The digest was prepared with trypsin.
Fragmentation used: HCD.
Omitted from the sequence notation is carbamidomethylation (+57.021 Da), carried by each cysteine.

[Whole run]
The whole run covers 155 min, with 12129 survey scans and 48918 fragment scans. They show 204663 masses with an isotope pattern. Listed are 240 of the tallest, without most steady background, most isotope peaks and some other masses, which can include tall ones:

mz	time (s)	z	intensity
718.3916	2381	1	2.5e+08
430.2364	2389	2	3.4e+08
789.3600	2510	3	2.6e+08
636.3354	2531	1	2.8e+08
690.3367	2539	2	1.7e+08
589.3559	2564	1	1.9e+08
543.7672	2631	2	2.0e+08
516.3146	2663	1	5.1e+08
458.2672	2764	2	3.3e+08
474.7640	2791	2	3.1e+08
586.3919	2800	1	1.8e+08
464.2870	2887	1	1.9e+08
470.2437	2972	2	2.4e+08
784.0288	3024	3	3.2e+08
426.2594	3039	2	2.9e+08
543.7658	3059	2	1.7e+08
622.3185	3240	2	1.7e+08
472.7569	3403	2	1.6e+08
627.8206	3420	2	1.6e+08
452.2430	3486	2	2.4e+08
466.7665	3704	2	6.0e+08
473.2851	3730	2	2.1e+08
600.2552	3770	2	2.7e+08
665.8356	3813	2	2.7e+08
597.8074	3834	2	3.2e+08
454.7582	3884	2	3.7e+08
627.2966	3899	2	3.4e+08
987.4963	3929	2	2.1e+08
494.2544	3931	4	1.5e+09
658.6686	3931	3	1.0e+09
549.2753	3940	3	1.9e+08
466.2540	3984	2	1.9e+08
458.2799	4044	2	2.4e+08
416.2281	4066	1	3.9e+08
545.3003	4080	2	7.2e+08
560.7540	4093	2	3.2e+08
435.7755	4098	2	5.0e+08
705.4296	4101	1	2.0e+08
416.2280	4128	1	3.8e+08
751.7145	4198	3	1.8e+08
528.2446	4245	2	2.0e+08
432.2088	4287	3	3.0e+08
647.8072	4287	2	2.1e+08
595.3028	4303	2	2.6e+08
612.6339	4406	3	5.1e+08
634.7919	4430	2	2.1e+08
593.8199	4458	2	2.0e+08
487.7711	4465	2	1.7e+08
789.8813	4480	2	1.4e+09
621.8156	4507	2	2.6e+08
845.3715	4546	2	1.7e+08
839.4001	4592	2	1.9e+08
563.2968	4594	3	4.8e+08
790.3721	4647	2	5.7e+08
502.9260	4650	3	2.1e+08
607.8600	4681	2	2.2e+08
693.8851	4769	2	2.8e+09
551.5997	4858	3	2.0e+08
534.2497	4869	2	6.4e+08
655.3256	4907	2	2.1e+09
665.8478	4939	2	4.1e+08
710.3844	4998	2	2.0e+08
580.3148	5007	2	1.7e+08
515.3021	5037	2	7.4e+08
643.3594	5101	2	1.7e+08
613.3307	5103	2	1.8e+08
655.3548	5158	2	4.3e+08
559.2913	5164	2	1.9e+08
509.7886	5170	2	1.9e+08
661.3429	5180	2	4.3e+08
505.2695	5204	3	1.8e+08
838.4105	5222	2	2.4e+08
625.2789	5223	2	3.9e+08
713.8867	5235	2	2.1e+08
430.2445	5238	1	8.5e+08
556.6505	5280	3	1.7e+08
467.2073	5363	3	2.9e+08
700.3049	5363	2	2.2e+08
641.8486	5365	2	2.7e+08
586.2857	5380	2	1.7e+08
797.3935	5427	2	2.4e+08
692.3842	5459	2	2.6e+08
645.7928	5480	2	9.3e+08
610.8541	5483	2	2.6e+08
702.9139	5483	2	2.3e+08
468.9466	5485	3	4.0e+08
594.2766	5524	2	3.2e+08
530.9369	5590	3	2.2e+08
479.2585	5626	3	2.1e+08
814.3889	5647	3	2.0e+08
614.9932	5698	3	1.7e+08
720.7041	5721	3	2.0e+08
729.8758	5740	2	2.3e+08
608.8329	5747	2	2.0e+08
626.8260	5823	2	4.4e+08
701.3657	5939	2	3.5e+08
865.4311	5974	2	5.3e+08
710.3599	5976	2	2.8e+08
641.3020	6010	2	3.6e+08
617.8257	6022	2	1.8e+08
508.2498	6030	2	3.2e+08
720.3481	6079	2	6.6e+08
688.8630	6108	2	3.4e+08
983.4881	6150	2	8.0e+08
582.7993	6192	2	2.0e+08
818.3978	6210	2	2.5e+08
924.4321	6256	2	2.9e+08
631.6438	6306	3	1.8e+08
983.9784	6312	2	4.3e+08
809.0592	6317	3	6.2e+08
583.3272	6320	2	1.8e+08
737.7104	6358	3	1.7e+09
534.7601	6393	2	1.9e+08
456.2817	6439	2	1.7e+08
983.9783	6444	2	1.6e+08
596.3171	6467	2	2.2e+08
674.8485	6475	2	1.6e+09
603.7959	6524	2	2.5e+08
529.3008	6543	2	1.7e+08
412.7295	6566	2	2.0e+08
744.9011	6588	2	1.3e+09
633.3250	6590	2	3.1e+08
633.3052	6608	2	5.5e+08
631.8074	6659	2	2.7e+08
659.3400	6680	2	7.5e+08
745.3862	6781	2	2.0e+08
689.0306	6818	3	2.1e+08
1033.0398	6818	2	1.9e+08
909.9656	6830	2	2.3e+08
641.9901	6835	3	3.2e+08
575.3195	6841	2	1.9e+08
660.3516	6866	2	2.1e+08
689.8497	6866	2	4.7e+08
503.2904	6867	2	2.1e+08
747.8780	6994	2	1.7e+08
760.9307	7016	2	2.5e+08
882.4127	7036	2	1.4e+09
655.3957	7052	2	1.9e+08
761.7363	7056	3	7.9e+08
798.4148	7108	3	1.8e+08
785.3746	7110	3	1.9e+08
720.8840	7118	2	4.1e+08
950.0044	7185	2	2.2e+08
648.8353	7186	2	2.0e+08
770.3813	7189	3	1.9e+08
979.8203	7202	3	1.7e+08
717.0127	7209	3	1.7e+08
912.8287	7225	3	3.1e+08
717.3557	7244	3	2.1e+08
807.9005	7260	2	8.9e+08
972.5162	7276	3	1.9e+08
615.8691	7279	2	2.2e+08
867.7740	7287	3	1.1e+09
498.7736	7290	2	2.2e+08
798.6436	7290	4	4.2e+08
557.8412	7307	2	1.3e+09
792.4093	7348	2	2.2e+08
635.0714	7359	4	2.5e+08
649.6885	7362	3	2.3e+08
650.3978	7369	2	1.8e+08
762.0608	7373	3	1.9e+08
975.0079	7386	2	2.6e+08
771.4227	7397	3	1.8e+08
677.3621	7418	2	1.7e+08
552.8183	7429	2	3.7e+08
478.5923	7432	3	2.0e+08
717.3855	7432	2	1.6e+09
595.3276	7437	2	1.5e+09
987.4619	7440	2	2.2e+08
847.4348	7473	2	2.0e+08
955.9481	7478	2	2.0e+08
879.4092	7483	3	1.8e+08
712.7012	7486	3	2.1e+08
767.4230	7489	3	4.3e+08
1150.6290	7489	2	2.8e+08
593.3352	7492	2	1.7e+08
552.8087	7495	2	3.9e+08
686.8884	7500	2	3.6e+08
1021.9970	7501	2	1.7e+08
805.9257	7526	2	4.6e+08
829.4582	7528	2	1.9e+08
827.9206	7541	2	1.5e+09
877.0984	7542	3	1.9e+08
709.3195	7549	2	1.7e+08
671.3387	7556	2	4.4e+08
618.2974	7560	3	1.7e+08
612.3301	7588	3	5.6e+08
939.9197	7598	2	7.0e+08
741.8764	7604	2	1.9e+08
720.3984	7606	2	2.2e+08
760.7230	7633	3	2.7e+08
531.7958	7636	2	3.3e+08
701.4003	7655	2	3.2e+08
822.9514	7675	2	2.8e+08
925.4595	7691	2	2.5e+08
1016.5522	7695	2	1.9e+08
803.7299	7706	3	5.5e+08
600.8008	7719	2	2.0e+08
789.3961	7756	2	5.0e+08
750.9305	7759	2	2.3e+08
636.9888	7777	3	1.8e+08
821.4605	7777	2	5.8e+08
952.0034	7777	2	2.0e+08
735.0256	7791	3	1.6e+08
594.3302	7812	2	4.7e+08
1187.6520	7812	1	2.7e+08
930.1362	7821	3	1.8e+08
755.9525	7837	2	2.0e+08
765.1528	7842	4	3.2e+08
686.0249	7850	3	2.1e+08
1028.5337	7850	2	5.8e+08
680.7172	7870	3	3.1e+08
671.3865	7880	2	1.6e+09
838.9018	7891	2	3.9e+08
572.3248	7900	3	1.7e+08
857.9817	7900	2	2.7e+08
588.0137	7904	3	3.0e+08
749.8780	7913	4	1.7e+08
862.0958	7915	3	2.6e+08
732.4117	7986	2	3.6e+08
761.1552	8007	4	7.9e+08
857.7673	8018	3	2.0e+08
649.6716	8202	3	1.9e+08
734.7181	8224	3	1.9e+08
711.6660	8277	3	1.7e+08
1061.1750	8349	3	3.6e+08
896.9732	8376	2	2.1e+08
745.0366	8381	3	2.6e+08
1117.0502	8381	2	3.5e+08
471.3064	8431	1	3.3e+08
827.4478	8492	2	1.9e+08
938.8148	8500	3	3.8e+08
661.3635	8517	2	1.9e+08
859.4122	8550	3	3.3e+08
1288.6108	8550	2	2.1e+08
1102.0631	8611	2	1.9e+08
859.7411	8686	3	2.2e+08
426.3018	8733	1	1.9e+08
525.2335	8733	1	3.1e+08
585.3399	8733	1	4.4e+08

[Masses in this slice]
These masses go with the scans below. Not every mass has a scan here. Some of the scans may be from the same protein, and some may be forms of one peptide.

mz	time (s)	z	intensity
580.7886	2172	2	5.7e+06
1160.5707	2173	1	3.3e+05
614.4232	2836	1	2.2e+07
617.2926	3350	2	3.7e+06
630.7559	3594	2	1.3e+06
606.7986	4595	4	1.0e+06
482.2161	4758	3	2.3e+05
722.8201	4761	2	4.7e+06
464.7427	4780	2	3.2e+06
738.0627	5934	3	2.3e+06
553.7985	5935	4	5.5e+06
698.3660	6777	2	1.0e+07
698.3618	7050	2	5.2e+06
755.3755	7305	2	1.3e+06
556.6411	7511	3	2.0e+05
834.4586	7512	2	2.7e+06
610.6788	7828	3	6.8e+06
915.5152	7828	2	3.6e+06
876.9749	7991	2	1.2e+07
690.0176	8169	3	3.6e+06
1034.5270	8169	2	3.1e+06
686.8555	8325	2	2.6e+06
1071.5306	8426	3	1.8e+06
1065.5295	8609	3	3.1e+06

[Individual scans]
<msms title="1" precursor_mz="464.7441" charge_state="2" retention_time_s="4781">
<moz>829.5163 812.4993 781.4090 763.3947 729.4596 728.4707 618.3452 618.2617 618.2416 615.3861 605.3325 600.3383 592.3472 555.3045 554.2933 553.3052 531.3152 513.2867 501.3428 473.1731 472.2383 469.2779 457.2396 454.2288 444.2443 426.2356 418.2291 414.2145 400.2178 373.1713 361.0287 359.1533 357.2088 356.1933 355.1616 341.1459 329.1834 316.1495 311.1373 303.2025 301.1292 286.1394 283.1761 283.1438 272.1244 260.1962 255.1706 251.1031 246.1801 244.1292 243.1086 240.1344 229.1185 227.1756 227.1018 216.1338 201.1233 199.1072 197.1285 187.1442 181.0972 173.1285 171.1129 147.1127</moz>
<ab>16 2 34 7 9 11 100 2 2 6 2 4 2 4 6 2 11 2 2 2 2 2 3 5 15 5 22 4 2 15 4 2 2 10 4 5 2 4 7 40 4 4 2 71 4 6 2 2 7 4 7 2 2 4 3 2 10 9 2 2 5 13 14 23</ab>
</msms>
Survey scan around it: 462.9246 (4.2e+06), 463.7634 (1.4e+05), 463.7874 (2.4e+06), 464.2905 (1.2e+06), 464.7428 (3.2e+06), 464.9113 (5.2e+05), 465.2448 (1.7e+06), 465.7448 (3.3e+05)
Peptide call: FYSIDGVK
Match confidence: 99%
From: Putative UDP-N-acetylglucosamine-2-epimerase NeuC (neuC, Q6MMF3)
Marked peaks: y6 618.3452, a2 283.1438, y3 303.2025, y7 781.4090, y1 147.1127, y4 418.2291, int. SIDG 373.1713, int. SI-CO 173.1285, y5 531.3152, int. SI 201.1233, y7-H2O 763.3947, b2 311.1373, y2 246.1801, int. SID 316.1495, int. IDG 286.1394, y6-H2O 600.3383, int. DGV 272.1244, int. YS 251.1031, y4-H2O 400.2178, int. ID 229.1185
Likely also present: PTINQLIK [z=2] - b2 199.1072, y2 260.1962, b4 426.2356, y4 501.3428, b5 554.2933, y5 615.3861, y6 728.4707, y7 829.5163

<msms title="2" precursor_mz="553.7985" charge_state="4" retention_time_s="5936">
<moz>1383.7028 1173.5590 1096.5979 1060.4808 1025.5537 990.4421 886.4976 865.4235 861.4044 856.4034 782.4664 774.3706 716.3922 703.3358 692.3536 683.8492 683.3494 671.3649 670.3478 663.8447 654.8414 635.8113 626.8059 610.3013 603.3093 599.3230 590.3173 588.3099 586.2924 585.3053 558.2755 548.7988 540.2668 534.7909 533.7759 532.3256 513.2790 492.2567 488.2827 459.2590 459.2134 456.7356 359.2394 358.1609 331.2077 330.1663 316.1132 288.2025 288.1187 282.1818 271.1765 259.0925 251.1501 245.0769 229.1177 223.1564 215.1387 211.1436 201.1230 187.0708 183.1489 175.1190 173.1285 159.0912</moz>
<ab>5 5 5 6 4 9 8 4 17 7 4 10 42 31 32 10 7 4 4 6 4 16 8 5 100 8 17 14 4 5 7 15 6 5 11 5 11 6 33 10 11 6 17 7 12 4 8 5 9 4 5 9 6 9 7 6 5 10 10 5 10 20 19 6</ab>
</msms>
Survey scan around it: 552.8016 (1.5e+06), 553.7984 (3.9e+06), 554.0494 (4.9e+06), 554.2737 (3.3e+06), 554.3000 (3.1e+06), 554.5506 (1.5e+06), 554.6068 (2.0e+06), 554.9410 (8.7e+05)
Peptide call: IPIAHLHGGEATEGLIDEAIR
Match confidence: 99%
From: Putative UDP-N-acetylglucosamine-2-epimerase NeuC (neuC, Q6MMF3)
Marked peaks: y5 603.3093, y6 716.3922, y4 488.2827, b14 2+ 692.3536, y1 175.1190, b12-H2O 2+ 590.3173, y3 359.2394, b11 2+ 548.7988, b10 2+ 513.2790, int. ID-CO 201.1230, b2 211.1436, a2 183.1489, b14-H2O 2+ iso1 683.8492, int. TEG 288.1187, int. DE 245.0769, int. DEA 316.1132, y8 886.4976, b12 2+ 599.3230, b14-H2O 2+ 683.3494, int. IDE 358.1609, int. ID 229.1177, int. HL 251.1501, b13 2+ 663.8447, int. HL-CO 223.1564, int. GE 187.0708, b14 1383.7028, y2-NH3 271.1765, b5 532.3256, b11 1096.5979, y2 288.2025, int. PIA 282.1818, b13-H2O 2+ 654.8414, b10 1025.5537, b7 782.4664

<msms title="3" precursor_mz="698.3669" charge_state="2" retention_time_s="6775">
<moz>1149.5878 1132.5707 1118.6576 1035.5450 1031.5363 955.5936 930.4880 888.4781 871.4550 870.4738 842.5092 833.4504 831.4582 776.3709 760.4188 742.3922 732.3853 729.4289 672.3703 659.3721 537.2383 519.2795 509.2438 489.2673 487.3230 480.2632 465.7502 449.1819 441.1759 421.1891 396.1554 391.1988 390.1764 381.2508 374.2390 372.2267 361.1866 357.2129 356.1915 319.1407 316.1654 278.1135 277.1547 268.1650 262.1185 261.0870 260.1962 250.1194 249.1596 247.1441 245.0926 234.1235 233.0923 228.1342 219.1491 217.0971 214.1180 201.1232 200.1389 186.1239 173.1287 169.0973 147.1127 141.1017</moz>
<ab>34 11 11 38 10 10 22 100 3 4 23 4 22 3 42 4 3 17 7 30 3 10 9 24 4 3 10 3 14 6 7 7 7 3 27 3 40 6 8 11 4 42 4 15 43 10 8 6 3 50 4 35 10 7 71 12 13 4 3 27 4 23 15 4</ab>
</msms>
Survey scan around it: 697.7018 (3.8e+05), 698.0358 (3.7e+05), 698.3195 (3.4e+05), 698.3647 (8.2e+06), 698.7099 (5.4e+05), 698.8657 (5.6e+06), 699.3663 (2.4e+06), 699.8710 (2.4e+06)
Peptide call: VFNFGATGIDNIK
Match confidence: 99%
From: Putative UDP-N-acetylglucosamine-2-epimerase NeuC (neuC, Q6MMF3)
Marked peaks: y9 888.4781, a2 219.1491, b2 247.1441, int. FN 262.1185, y7 760.4188, b3 361.1866, y10 1035.5450, int. FN-CO 234.1235, y11 1149.5878, y6 659.3721, y3 374.2390, y4 489.2673, y8 831.4582, y1 147.1127, y11-NH3 1132.5707, int. NFG 319.1407, y2 260.1962, int. NFGA 390.1764, int. NI 228.1342, y3-NH3 357.2129, y9-H2O 870.4738, int. NI-CO 200.1389, y9-NH3 871.4550, b8-H2O 776.3709
Likely also present: YNYLINQLNIK [z=2] - b2 278.1135, b3 441.1759, y4 487.3230, y6 729.4289, y7 842.5092, y8 955.5936, y9 1118.6576

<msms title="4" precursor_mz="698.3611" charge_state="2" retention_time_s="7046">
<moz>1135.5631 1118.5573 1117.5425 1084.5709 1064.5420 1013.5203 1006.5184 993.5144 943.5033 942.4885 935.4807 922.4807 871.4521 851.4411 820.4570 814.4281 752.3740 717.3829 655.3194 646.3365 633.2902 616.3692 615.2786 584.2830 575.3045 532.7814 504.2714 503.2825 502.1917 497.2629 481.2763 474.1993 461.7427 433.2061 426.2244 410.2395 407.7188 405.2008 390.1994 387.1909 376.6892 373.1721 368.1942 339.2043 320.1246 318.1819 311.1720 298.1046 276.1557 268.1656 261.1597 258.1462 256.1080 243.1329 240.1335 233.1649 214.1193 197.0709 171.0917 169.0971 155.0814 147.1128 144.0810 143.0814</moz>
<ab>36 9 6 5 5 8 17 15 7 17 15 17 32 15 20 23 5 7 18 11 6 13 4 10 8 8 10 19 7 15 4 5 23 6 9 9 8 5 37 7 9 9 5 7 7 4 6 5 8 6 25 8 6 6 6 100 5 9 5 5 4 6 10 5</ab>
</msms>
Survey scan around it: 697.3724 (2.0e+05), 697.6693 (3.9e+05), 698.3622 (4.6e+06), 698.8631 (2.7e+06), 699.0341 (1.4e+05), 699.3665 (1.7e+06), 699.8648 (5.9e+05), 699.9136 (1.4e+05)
Peptide call: FIEADGFLINEK
Match confidence: 99%
From: Putative UDP-N-acetylglucosamine-2-epimerase NeuC (neuC, Q6MMF3)
Marked peaks: a2 233.1649, b3 390.1994, y10 1135.5631, b2 261.1597, y7 820.4570, y4 503.2825, b9 1006.5184, y8 935.4807, y5 616.3692, y3-NH3 373.1721, y2 276.1557, y2-H2O 258.1462, int. DGF 320.1246, y1 147.1128, y10-H2O 1117.5425, b6 633.2902, int. DGFL 433.2061, int. IE 243.1329, b6-H2O 615.2786, int. GFL 318.1819

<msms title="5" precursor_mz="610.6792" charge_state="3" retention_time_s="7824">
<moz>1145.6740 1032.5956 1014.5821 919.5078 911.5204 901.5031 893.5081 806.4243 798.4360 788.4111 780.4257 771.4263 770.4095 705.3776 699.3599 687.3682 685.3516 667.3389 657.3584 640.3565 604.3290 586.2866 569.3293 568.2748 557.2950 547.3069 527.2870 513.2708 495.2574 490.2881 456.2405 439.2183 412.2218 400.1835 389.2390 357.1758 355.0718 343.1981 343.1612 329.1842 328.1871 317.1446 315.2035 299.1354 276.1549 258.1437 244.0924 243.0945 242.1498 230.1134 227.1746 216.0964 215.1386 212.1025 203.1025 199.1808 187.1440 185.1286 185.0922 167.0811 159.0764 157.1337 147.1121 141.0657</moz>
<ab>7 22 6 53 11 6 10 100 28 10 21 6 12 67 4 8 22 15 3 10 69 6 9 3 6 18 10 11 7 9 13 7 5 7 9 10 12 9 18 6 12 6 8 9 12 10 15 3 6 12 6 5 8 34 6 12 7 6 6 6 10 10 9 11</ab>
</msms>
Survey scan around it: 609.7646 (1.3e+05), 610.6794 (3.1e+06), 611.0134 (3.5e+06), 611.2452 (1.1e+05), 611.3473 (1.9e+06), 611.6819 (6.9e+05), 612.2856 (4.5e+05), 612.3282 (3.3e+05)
Peptide call: GTAIQDVIIITTGGTIEK
Match confidence: 99%
From: Asparaginase (aspG, Q6MHB7)
Marked peaks: y8 806.4243, y6 604.3290, y7 705.3776, y9 919.5078, b3-H2O 212.1025, b8 798.4360, b7 685.3516, y10 1032.5956, b8-H2O 780.4257, y5 547.3069, int. QDV 343.1612, int. QD 244.0924, b7-H2O 667.3389, y2 276.1549, int. II-CO 199.1808, int. DVI 328.1871, b3 230.1134, b2-H2O 141.0657, b9 911.5204, int. IQD 357.1758, b2 159.0764, b9-H2O 893.5081, y2-H2O 258.1437, int. AI-CO 157.1337, y8-H2O 788.4111, y3 389.2390, b4 343.1981, y1 147.1121, y4 490.2881, a4 315.2035, y7-H2O 687.3682, int. IT 215.1386, y11 1145.6740, int. IT-CO 187.1440, y9-H2O 901.5031, int. II 227.1746, b6 586.2866, int. GGTI 329.1842, int. TT 203.1025, int. IQ 242.1498, y10-H2O 1014.5821, int. TTGG 317.1446, int. AI 185.1286, int. TT-H2O 185.0922, int. TGG 216.0964, b6-H2O 568.2748, a7 657.3584

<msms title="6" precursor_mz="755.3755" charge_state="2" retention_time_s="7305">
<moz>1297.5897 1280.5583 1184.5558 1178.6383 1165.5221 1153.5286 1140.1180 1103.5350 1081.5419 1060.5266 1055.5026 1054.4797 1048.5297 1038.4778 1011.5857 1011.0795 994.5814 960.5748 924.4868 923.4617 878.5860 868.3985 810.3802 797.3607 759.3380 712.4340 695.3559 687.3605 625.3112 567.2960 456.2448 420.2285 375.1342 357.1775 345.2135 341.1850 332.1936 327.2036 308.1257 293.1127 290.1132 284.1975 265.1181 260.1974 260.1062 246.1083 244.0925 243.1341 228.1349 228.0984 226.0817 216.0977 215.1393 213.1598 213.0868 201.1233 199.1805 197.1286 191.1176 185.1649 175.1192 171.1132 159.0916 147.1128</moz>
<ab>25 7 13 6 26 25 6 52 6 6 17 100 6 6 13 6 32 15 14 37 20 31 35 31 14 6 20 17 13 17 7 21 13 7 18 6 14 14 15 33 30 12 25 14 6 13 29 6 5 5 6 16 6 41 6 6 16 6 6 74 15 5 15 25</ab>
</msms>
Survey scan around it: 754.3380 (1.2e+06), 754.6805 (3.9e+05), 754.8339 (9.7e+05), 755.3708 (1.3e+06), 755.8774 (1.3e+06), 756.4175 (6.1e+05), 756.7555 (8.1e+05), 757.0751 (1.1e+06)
Peptide call: VINEMIDQFCLK
Match confidence: 99%
From: Putative UDP-N-acetylglucosamine-2-epimerase NeuC (neuC, Q6MMF3)
Marked peaks: a2 185.1649, b2 213.1598, y7 923.4617, y6 810.3802, y1 147.1128, y10 1297.5897, y3 420.2285, y5 695.3559, y4 567.2960, y2 260.1974, b3 327.2036, int. NEM 375.1342, int. INE 357.1775, b4 456.2448, y10-NH3 1280.5583

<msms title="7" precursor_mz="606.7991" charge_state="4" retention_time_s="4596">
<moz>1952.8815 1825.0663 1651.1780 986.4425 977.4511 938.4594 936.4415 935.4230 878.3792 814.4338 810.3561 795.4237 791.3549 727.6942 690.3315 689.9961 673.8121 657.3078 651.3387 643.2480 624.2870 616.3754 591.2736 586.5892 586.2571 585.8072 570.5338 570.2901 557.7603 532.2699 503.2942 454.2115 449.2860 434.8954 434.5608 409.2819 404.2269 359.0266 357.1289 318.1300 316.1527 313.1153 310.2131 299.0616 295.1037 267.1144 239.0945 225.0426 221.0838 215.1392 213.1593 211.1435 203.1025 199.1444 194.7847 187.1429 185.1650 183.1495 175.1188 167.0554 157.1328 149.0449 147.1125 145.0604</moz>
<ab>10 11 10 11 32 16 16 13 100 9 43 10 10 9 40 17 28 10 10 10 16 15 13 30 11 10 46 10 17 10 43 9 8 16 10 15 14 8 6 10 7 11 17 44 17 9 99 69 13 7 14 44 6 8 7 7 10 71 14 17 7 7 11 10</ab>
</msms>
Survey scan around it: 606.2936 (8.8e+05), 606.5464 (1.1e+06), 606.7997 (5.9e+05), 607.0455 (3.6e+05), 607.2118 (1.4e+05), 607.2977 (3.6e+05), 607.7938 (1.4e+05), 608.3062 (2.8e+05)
Peptide call: GSPIVVLHGTDTMHVSAEHCFK at M+2
Match confidence: 99%
From: Asparaginase (aspG, Q6MHB7)
Marked peaks: y7 878.3792, y14 2+ 810.3561, y18 3+ iso1 690.3315, y8 977.4511, y15 3+ iso1 586.5892, y11 2+ 673.8121, y9 2+ 557.7603, int. PIV 310.2131, y18 3+ 689.9961, int. PIVV 409.2819, y4 591.2736, y16 2+ 935.4230, y15 3+ 586.2571, y1 147.1125, int. TDT 318.1300, b2 145.0604, y6 791.3549, y3 454.2115, y19 3+ 727.6942, int. VVLH 449.2860

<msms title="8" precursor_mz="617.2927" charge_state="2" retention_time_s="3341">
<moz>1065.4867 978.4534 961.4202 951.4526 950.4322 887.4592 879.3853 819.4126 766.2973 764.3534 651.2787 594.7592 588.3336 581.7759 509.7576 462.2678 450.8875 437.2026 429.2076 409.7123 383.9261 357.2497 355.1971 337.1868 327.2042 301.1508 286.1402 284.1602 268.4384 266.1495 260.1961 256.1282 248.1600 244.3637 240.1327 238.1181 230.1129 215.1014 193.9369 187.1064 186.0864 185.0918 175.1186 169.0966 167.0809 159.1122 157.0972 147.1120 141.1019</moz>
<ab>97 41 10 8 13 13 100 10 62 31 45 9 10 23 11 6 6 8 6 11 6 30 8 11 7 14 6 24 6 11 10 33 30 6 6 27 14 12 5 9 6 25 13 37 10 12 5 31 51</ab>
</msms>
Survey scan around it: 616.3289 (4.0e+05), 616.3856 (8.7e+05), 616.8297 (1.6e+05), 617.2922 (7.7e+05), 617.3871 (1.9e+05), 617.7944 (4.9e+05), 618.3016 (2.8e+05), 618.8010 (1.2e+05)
Peptide call: APSVLDCNETK
Match confidence: 99%
From: Putative UDP-N-acetylglucosamine-2-epimerase NeuC (neuC, Q6MMF3)
Marked peaks: y7 879.3853, y9 1065.4867, y6 766.2973, a2 141.1019, y5 651.2787, y8 978.4534, b2 169.0966, b3 256.1282, y1 147.1120, y2 248.1600, b3-H2O 238.1181, int. PS 185.0918, int. PSV 284.1602, y10 2+ 581.7759, int. SV-CO 159.1122, b4-H2O 337.1868, int. PSV-H2O 266.1495, y8-NH3 961.4202, int. PS-H2O 167.0809, int. SV 187.1064, b4 355.1971, a4 327.2042, int. PS-CO 157.0972

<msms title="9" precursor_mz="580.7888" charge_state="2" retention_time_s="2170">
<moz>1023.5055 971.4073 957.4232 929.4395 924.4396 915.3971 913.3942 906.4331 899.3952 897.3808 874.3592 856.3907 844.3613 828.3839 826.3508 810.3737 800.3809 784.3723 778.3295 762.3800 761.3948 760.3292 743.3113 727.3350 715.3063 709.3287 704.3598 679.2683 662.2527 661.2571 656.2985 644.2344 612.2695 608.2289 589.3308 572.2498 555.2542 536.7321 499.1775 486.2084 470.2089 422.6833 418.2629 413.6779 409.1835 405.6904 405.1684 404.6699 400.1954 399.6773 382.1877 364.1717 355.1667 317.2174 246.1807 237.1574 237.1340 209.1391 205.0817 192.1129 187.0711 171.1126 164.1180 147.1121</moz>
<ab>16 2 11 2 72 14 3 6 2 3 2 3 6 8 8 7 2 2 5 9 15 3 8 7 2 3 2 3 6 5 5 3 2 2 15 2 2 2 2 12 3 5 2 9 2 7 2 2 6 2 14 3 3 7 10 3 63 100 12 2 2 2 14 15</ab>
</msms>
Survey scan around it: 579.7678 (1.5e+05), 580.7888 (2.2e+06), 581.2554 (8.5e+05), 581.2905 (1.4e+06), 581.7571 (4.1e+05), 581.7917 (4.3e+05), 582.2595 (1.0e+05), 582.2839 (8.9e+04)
Peptide call: HVYGDGNTAVK
Match confidence: 99%
From: Putative UDP-N-acetylglucosamine-2-epimerase NeuC (neuC, Q6MMF3)
Marked peaks: a2 209.1391, y9 924.4396, b2 237.1340, y10 1023.5055, y6 589.3308, y1 147.1121, b3-H2O 382.1877, b9 915.3971, y2 246.1807, b8-H2O 2+ 413.6779, b7 743.3113, b8-H2O 826.3508, y3 317.2174, b8 844.3613, y9-H2O 906.4331, b3 400.1954, b8 2+ 422.6833, b9-H2O 897.3808, y7 704.3598, y4 418.2629, int. AV 171.1126, b5 572.2498

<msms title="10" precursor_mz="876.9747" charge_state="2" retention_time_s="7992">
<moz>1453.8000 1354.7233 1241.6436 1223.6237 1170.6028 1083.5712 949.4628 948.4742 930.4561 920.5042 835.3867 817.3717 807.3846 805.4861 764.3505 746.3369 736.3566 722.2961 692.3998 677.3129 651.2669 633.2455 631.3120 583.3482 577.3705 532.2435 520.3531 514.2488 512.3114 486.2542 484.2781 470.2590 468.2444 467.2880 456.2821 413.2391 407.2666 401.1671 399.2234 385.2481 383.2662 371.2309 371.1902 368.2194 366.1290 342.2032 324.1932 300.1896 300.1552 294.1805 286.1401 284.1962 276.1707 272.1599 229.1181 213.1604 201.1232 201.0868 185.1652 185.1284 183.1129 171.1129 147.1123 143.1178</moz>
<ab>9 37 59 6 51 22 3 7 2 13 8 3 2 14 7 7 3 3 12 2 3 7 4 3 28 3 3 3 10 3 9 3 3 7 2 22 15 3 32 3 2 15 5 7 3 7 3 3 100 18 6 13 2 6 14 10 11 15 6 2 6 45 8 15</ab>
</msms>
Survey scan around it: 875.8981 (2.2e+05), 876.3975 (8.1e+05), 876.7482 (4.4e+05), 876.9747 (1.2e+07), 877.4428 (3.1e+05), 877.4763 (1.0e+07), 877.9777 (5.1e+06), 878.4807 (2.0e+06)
Peptide call: VAEVLASYDLDGIIFK
Match confidence: 99%
From: Putative UDP-N-acetylglucosamine-2-epimerase NeuC (neuC, Q6MMF3)
Marked peaks: b3 300.1552, y11 1241.6436, y10 1170.6028, b2 171.1129, y12 1354.7233, b4 399.2234, y5 577.3705, y9 1083.5712, int. AEVL 413.2391, y2 294.1805, y3 407.2666, int. AE 201.0868, a2 143.1178, a4 371.2309, y7 805.4861, int. EV 229.1181, int. VLA 284.1962, y8 920.5042, y6 692.3998, int. EV-CO 201.1232, b5 512.3114, int. VL 213.1604, y13 1453.8000, y1 147.1123, b9 948.4742, int. EVL 342.2032, a3 272.1599, int. LDG 286.1401, y11-H2O 1223.6237, int. VL-CO 185.1652, y4 520.3531, int. SYD 366.1290, b6 583.3482, int. EVL-H2O 324.1932, int. DLDG 401.1671, b9-H2O 930.4561, int. LA 185.1284, y2-H2O 276.1707

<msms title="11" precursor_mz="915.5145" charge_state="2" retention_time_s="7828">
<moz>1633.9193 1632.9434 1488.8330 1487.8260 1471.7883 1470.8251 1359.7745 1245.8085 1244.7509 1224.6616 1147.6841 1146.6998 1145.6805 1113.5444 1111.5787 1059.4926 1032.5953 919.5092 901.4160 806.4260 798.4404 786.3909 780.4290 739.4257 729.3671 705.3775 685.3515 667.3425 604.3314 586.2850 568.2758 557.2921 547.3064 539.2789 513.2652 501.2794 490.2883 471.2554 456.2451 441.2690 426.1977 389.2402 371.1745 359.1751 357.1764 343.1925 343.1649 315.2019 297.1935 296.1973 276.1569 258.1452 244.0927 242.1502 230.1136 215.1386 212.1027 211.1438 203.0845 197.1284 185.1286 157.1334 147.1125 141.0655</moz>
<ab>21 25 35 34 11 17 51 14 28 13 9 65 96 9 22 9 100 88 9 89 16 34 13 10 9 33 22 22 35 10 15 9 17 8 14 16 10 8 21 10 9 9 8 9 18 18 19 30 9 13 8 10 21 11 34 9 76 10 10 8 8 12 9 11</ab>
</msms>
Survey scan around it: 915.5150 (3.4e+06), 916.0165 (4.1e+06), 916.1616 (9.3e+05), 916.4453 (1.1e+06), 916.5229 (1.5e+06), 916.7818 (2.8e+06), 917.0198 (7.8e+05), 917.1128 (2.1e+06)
The same neutral mass as scan 5, in a different charge state and at about the same time. The peaks in common include that scan's y4, y5, y6, y7, y8, y9, y10 and y11.
Peptide call: GTAIQDVIIITTGGTIEK
Match confidence: 99%
From: Asparaginase (aspG, Q6MHB7)
Marked peaks: y10 1032.5953, y11 1145.6805, y8 806.4260, y9 919.5092, b3-H2O 212.1027, y13 1359.7745, y6 604.3314, y14 iso1 1488.8330, y14 1487.8260, b3 230.1136, y7 705.3775, y12 1244.7509, b7 685.3515, b7-H2O 667.3425, int. QD 244.0927, int. IQDV 456.2451, int. IQD 357.1764, y5 547.3064, b8 798.4404, b6-H2O 568.2758, b8-H2O 780.4290, int. AI-CO 157.1334, b2-H2O 141.0655, int. IQ 242.1502, int. DVII 441.2690, b6 586.2850, y4 490.2883, y2-H2O 258.1452, y1 147.1125, int. IT 215.1386, y3 389.2402, b5 471.2554, int. IT-H2O 197.1284, int. AI 185.1286, y2 276.1569
Likely also present: NMITGAAQM[Oxidation]DGAILVVSSADGPMPQTR [z=3] - b3 359.1751, y4 501.2794, y6 729.3671, y7 786.3909, y8 901.4160, y10 1059.4926

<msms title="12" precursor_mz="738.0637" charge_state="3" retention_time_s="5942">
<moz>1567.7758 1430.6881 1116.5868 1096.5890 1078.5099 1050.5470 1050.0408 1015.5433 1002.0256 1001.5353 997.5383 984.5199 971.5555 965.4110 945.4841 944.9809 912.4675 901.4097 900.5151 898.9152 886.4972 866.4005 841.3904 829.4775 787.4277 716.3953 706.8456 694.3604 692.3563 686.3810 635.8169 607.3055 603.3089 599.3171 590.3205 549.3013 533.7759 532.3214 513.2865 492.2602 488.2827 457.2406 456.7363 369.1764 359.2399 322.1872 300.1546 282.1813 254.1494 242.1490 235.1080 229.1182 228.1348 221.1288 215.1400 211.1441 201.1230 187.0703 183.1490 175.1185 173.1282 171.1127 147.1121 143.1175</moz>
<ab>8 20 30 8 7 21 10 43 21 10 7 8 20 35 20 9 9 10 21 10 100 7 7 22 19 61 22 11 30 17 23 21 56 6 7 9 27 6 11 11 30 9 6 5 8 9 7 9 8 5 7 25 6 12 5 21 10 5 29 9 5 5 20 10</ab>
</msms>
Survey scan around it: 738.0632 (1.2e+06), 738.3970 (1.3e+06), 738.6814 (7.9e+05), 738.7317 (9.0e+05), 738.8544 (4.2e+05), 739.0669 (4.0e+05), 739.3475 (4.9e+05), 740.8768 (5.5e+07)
Same neutral mass as scan 2, in a different charge state and at about the same time. The peaks in common include scan 2's b12 2+, b14 2+, y1, y3, y4, y5, y6 and y8.
Peptide call: IPIAHLHGGEATEGLIDEAIR
Match confidence: 99%
From: Putative UDP-N-acetylglucosamine-2-epimerase NeuC (neuC, Q6MMF3)
Marked peaks: y8 886.4972, y6 716.3953, y5 603.3089, y9 1015.5433, y10 1116.5868, b14 2+ 692.3563, y4 488.2827, a2 183.1490, int. ID 229.1182, y14-H2O 2+ 706.8456, y7 829.4775, b2 211.1441, y20 2+ iso1 1050.5470, b10 2+ 513.2865, int. ID-CO 201.1230, int. GL-CO 143.1175, y19 2+ 1001.5353, y20 2+ 1050.0408, int. PIA 282.1813, int. IAH 322.1872, y1 175.1185, y18 2+ 944.9809, y15 1567.7758, b11 1096.5890, y3 359.2399, b12-H2O 2+ 590.3205, y9-H2O 997.5383, int. EGL 300.1546, b5 532.3214, b12 2+ 599.3171, int. GE 187.0703, int. GL 171.1127

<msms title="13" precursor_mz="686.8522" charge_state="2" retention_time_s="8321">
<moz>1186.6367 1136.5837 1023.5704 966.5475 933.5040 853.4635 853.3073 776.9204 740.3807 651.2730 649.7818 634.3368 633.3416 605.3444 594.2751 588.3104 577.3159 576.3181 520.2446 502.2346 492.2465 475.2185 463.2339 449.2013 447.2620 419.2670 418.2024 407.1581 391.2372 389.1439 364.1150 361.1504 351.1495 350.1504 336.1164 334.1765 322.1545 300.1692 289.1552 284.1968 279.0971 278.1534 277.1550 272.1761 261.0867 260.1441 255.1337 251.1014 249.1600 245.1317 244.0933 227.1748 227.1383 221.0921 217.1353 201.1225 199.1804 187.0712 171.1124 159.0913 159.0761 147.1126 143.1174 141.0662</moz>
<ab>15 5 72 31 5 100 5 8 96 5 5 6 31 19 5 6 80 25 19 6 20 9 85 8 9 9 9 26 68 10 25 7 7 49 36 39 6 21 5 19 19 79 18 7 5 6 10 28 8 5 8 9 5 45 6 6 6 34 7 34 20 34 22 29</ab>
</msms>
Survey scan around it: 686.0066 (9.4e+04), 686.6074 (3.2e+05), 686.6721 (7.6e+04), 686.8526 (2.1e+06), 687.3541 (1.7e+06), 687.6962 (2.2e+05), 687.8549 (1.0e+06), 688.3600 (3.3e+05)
Peptide call: ADYGLLYWLMK
Match confidence: 99%
From: Putative UDP-N-acetylglucosamine-2-epimerase NeuC (neuC, Q6MMF3)
Marked peaks: y6 853.4635, y5 740.3807, int. LYW 463.2339, y4 577.3159, y2 278.1534, y8 1023.5704, y3 391.2372, int. YW 350.1504, int. YG 221.0921, int. YGL 334.1765, int. DYG 336.1164, imm. W 159.0913, y1 147.1126, b2 187.0712, y7 966.5475, int. DY-CO 251.1014, b4 407.1581, int. LLYW 576.3181, int. GL-CO 143.1174, int. WL 300.1692, a2 159.0761, a5 492.2465, b5 520.2446, int. DY 279.0971, int. GLL 284.1968, int. LY 277.1550, y9 1186.6367, b4-H2O 389.1439, int. YGLL 447.2620, int. LL 227.1748, int. LY-CO 249.1600, int. DYGL 449.2013, int. WL-CO 272.1761, int. GL 171.1124, int. LM-CO 217.1353, y2-H2O 260.1441, int. LL-CO 199.1804, int. YW-CO 322.1545, b5-H2O 502.2346, int. YWLM 594.2751, int. LM 245.1317

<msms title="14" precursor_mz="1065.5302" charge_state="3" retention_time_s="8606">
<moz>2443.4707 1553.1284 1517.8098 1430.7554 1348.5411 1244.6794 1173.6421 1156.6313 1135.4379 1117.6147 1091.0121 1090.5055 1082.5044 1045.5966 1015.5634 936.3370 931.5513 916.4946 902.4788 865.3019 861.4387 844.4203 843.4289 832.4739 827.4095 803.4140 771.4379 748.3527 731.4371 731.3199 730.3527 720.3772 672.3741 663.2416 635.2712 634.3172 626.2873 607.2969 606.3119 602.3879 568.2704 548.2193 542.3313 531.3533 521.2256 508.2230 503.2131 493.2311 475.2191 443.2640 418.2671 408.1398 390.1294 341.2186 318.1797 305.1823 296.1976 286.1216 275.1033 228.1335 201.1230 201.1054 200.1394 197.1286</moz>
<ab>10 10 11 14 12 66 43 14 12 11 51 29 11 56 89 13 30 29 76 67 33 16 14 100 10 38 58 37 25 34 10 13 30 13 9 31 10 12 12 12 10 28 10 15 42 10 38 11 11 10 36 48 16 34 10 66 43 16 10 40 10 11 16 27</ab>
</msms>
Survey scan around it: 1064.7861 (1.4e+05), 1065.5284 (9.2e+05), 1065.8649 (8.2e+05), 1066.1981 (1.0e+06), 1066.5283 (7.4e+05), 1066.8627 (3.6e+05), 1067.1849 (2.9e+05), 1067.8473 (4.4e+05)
Peptide call: VPVVFTGAMIPMGFDDSDAAQNVTEALLSAK
Match confidence: 99%
From: Asparaginase (aspG, Q6MHB7)
Marked peaks: y8 832.4739, b10 1015.5634, b9 902.4788, y3 305.1823, y12 1244.6794, b8 771.4379, y10 1045.5966, y21 2+ iso1 1091.0121, b3 296.1976, y11 1173.6421, y4 418.2671, y9 931.5513, y21 2+ 1090.5055, int. PMGFD 548.2193, b2 197.1286, y7 731.4371, int. PMG 286.1216, y2-H2O 200.1394, y5 531.3533, y11-NH3 1156.6313, y14 1430.7554, int. PMGFDD 663.2416, y6 602.3879, y15 1517.8098, b5 542.3313, y2-NH3 201.1230, int. PVVF 443.2640

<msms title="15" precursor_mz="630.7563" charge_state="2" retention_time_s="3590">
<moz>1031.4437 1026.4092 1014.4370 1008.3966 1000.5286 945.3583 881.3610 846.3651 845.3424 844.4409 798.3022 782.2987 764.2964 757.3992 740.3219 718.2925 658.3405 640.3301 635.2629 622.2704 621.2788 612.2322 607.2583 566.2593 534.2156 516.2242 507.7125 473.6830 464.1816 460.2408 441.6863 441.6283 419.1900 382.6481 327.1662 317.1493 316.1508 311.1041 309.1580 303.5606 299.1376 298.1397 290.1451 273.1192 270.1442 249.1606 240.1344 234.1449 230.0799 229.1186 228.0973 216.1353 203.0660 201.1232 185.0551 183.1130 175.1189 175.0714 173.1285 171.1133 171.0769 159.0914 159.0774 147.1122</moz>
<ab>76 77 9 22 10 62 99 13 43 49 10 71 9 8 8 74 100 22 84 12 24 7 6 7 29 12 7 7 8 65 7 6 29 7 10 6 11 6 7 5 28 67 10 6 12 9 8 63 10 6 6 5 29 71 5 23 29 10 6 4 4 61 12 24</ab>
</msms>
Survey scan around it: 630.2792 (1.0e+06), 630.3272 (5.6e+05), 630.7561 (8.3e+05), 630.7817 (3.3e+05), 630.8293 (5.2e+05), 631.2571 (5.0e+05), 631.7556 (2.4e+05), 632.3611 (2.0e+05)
Peptide call: DSLYM[Oxidation]TDEDR
Match confidence: 99%
From: Asparaginase (aspG, Q6MHB7)
Marked peaks: y7-CH4SO 881.3610, y5 635.2629, y6 782.2987, b3-H2O 298.1397, y7 945.3583, y4 534.2156, y1 175.1189, b2 203.0660, y3 419.1900, b3 316.1508, y2 290.1451, a2 175.0714, y7-H2O 2+ 464.1816, y6-H2O 2+ 382.6481, y2-NH3 273.1192, b2-H2O 185.0551
Likely also present: ASTGVSVPTPSEK [z=2] - y1 147.1122, b2 159.0774, y4 460.2408, y6 658.3405, y8 844.4409, y10 1000.5286

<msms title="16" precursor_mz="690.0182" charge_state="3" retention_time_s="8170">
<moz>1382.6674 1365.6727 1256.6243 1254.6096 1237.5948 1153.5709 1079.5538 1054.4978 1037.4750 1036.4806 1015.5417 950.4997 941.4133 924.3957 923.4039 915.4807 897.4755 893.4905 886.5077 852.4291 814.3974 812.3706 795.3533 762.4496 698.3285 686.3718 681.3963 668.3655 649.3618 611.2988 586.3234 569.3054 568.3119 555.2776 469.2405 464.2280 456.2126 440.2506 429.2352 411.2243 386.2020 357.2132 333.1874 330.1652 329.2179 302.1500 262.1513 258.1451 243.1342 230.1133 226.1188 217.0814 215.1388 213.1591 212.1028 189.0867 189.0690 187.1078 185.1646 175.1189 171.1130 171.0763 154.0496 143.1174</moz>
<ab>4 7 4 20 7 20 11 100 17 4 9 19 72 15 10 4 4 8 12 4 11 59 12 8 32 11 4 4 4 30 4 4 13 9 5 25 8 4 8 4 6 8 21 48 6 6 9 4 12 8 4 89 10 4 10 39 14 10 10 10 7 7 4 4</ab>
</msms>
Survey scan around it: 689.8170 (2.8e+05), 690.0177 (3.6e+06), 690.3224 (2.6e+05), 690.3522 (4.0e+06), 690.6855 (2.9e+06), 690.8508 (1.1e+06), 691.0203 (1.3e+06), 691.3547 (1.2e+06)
Peptide call: SEIVSGIQTVLENSFMASR
Match confidence: 99%
From: Putative UDP-N-acetylglucosamine-2-epimerase NeuC (neuC, Q6MMF3)
Marked peaks: y9 1054.4978, b2 217.0814, y8 941.4133, y7 812.3706, b3 330.1652, a2 189.0867, y6 698.3285, y5 611.2988, y4 464.2280, y3 333.1874, y10 1153.5709, y11 1254.6096, y9-NH3 1037.4750, y8-NH3 924.3957, int. EI 243.1342, b7 686.3718, int. QT-H2O 212.1028, int. IV-CO 185.1646, y1 175.1189, int. VS 187.1078, y8-H2O 923.4039, int. EI-CO 215.1388, y2 262.1513, b6-H2O 555.2776, b4 429.2352, int. IVSG 357.2132, int. QT 230.1133, int. GI 171.1130, y11-NH3 1237.5948, int. SGIQ 386.2020, int. SGI 258.1451, int. GI-CO 143.1174, b4-H2O 411.2243, y12 1382.6674, b9 915.4807, b9-H2O 897.4755, int. IV 213.1591, b7-H2O 668.3655, y9-H2O 1036.4806

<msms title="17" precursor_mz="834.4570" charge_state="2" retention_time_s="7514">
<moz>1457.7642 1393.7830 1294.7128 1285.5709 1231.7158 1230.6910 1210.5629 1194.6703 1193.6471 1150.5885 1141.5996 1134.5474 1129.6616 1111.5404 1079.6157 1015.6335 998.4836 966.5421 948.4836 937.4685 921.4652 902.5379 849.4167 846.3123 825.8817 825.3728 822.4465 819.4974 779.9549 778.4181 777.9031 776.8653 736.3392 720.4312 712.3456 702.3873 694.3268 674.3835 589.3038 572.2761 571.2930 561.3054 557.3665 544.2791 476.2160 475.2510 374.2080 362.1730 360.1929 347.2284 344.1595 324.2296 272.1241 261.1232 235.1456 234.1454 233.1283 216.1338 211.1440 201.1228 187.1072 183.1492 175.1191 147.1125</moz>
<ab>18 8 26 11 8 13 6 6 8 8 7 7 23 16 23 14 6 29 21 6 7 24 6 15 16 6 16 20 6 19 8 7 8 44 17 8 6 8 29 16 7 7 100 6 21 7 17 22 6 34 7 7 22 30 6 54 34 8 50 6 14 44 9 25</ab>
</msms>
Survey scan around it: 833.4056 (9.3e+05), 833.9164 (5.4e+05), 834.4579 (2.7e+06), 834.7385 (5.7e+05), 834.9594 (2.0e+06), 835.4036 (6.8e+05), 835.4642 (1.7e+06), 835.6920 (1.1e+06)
Peptide call: LPYTNIM[Oxidation]VYPLLSK
Match confidence: 99%
From: Asparaginase (aspG, Q6MHB7)
Marked peaks: y5 557.3665, y2 234.1454, b2 211.1440, a2 183.1492, y6 720.4312, int. PY-CO 233.1283, y3 347.2284, int. PY 261.1232, b5 589.3038, y8 966.5421, y11 1294.7128, y1 147.1125, y8-CH4SO 902.5379, y9 1079.6157, y10-CH4SO 1129.6616, int. PYT 362.1730, int. PYTN 476.2160, b8 948.4836, y7 819.4974, y12 1457.7642, b3 374.2080, b9 1111.5404, b5-NH3 572.2761, y2-H2O 216.1338, b6 702.3873, y10 1193.6471, a6 674.3835, y13 2+ 777.9031, b4 475.2510, a5 561.3054, b5-H2O 571.2930, int. PYT-H2O 344.1595, int. PLL 324.2296, int. IM[Oxidation]V 360.1929, int. LS 201.1228, b7 849.4167

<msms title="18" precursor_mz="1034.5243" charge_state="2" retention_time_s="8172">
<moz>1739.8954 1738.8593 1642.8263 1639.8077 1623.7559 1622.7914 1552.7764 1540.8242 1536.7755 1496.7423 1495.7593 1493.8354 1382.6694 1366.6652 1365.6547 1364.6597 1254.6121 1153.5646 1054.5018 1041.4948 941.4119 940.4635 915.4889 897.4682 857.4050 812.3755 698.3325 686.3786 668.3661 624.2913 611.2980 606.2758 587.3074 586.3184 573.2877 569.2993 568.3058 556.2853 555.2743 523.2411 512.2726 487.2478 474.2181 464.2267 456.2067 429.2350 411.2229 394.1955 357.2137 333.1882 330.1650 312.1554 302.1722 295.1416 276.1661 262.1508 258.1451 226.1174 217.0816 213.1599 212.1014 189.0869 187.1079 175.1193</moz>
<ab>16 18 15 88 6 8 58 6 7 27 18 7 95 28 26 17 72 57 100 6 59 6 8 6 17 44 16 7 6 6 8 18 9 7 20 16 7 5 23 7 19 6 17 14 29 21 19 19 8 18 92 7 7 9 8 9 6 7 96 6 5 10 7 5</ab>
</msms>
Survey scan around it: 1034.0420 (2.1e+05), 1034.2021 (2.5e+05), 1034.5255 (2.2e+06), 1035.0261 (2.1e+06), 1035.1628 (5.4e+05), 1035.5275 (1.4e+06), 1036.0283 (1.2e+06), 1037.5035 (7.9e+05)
The same neutral mass as scan 16, at another charge and at about the same time. Shared peaks include that scan's y5, y6, y7, y8, y9, y10, y11 and y12.
Peptide call: SEIVSGIQTVLENSFMASR
Match confidence: 99%
From: Putative UDP-N-acetylglucosamine-2-epimerase NeuC (neuC, Q6MMF3)
Marked peaks: y9 1054.5018, b2 217.0816, y12 1382.6694, b3 330.1650, y15 1639.8077, y11 1254.6121, y8 941.4119, y14 1552.7764, y10 1153.5646, y7 812.3755, y12-NH3 iso1 1366.6652, y12-NH3 1365.6547, b6-H2O 555.2743, b4 429.2350, b6 573.2877, b4-H2O 411.2229, y13 1495.7593, y3 333.1882, y16 1738.8593, y12-H2O 1364.6597, y6 698.3325, y4 464.2267, a2 189.0869, y2 262.1508, int. IVSG 357.2137, y5 611.2980, y15-NH3 1622.7914, b9 915.4889, b3-H2O 312.1554, a3 302.1722, int. VS 187.1079, b7 686.3786, int. SGI 258.1451, b9-H2O 897.4682, b7-H2O 668.3661, int. IV 213.1599, y1 175.1193

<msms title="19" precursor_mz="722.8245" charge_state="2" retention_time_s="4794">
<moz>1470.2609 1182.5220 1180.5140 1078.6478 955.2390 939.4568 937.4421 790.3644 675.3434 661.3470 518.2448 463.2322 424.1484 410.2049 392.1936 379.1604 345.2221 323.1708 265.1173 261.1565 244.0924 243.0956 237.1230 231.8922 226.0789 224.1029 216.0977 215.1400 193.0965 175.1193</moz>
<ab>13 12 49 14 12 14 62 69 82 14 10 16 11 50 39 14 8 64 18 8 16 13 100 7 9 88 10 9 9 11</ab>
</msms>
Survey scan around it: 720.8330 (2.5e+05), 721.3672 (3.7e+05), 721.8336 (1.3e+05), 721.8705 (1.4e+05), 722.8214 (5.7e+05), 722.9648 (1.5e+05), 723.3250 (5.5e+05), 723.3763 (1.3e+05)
Peptide call: TYNEFDGSLENR
Match confidence: 90%
From: Asparaginase (aspG, Q6MHB7)
Marked peaks: a2 237.1230, y6 675.3434, y7 790.3644, y8 937.4421, y10 1180.5140, b2 265.1173, int. NE 244.0924, b3 379.1604, y1 175.1193, int. NE-CO 216.0977

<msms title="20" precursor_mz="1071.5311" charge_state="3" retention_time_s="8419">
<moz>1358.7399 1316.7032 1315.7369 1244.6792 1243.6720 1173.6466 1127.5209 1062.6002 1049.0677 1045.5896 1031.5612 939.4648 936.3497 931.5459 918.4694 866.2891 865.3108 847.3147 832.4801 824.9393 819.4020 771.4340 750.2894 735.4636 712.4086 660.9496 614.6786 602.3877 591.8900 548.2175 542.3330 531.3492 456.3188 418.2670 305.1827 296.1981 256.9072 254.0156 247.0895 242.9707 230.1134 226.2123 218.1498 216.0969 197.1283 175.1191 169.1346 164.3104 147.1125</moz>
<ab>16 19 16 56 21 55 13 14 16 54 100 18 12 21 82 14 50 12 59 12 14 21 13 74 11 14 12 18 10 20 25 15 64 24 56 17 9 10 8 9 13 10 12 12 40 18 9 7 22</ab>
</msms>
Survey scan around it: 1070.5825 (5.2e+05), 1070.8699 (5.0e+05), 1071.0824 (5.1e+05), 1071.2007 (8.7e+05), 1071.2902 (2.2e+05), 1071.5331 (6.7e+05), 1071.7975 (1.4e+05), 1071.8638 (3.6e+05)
Peptide call: VPVVFTGAM[Oxidation]IPMGFDDSDAAQNVTEALLSAK at M+2
Match confidence: 99%
From: Asparaginase (aspG, Q6MHB7)
Marked peaks: b10 1031.5612, b9 918.4694, y8 832.4801, y12 1244.6792, y3 305.1827, y11 1173.6466, y10 1045.5896, b2 197.1283, b5 542.3330, y4 418.2670, y1 147.1125, b8 771.4340, y9 931.5459, int. PMGFD 548.2175, y6 602.3877, b3 296.1981, y5 531.3492, int. TGA 230.1134, y2 218.1498, a2 169.1346

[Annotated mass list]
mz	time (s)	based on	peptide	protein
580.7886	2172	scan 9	HVYGDGNTAVK	neuC
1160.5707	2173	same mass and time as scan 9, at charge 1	HVYGDGNTAVK	neuC
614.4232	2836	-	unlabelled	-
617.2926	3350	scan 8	APSVLDCNETK	neuC
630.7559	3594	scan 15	DSLYM[Oxidation]TDEDR	aspG
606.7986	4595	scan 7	GSPIVVLHGTDTMHVSAEHCFK at M+2	aspG
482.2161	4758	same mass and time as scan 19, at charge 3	TYNEFDGSLENR	aspG
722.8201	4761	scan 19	TYNEFDGSLENR	aspG
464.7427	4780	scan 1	FYSIDGVK	neuC
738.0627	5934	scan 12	IPIAHLHGGEATEGLIDEAIR	neuC
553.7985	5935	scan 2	IPIAHLHGGEATEGLIDEAIR	neuC
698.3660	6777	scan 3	VFNFGATGIDNIK	neuC
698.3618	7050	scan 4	FIEADGFLINEK	neuC
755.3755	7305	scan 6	VINEMIDQFCLK	neuC
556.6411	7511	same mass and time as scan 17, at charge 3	LPYTNIM[Oxidation]VYPLLSK	aspG
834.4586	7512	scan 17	LPYTNIM[Oxidation]VYPLLSK	aspG
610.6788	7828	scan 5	GTAIQDVIIITTGGTIEK	aspG
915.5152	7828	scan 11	GTAIQDVIIITTGGTIEK	aspG
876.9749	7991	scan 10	VAEVLASYDLDGIIFK	neuC
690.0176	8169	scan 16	SEIVSGIQTVLENSFMASR	neuC
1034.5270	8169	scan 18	SEIVSGIQTVLENSFMASR	neuC
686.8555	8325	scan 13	ADYGLLYWLMK	neuC
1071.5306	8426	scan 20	VPVVFTGAM[Oxidation]IPMGFDDSDAAQNVTEALLSAK at M+2	aspG
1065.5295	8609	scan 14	VPVVFTGAMIPMGFDDSDAAQNVTEALLSAK	aspG

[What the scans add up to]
- Scans 1, 2, 3, 4, 6, 8, 9, 10, 12, 13, 16 and 18: 10 peptides of Putative UDP-N-acetylglucosamine-2-epimerase NeuC (neuC, Q6MMF3). These scans cover residues 13-23, 52-63, 120-140, 171-183, 254-265, 322-351, 355-381 and 383-390 of its 390 residues.
- Scans 5, 7, 11, 14, 15, 17, 19 and 20: 6 peptides of Asparaginase (aspG, Q6MHB7). These scans cover residues 2-31, 45-68, 82-103 and 110-140 of its 172 residues.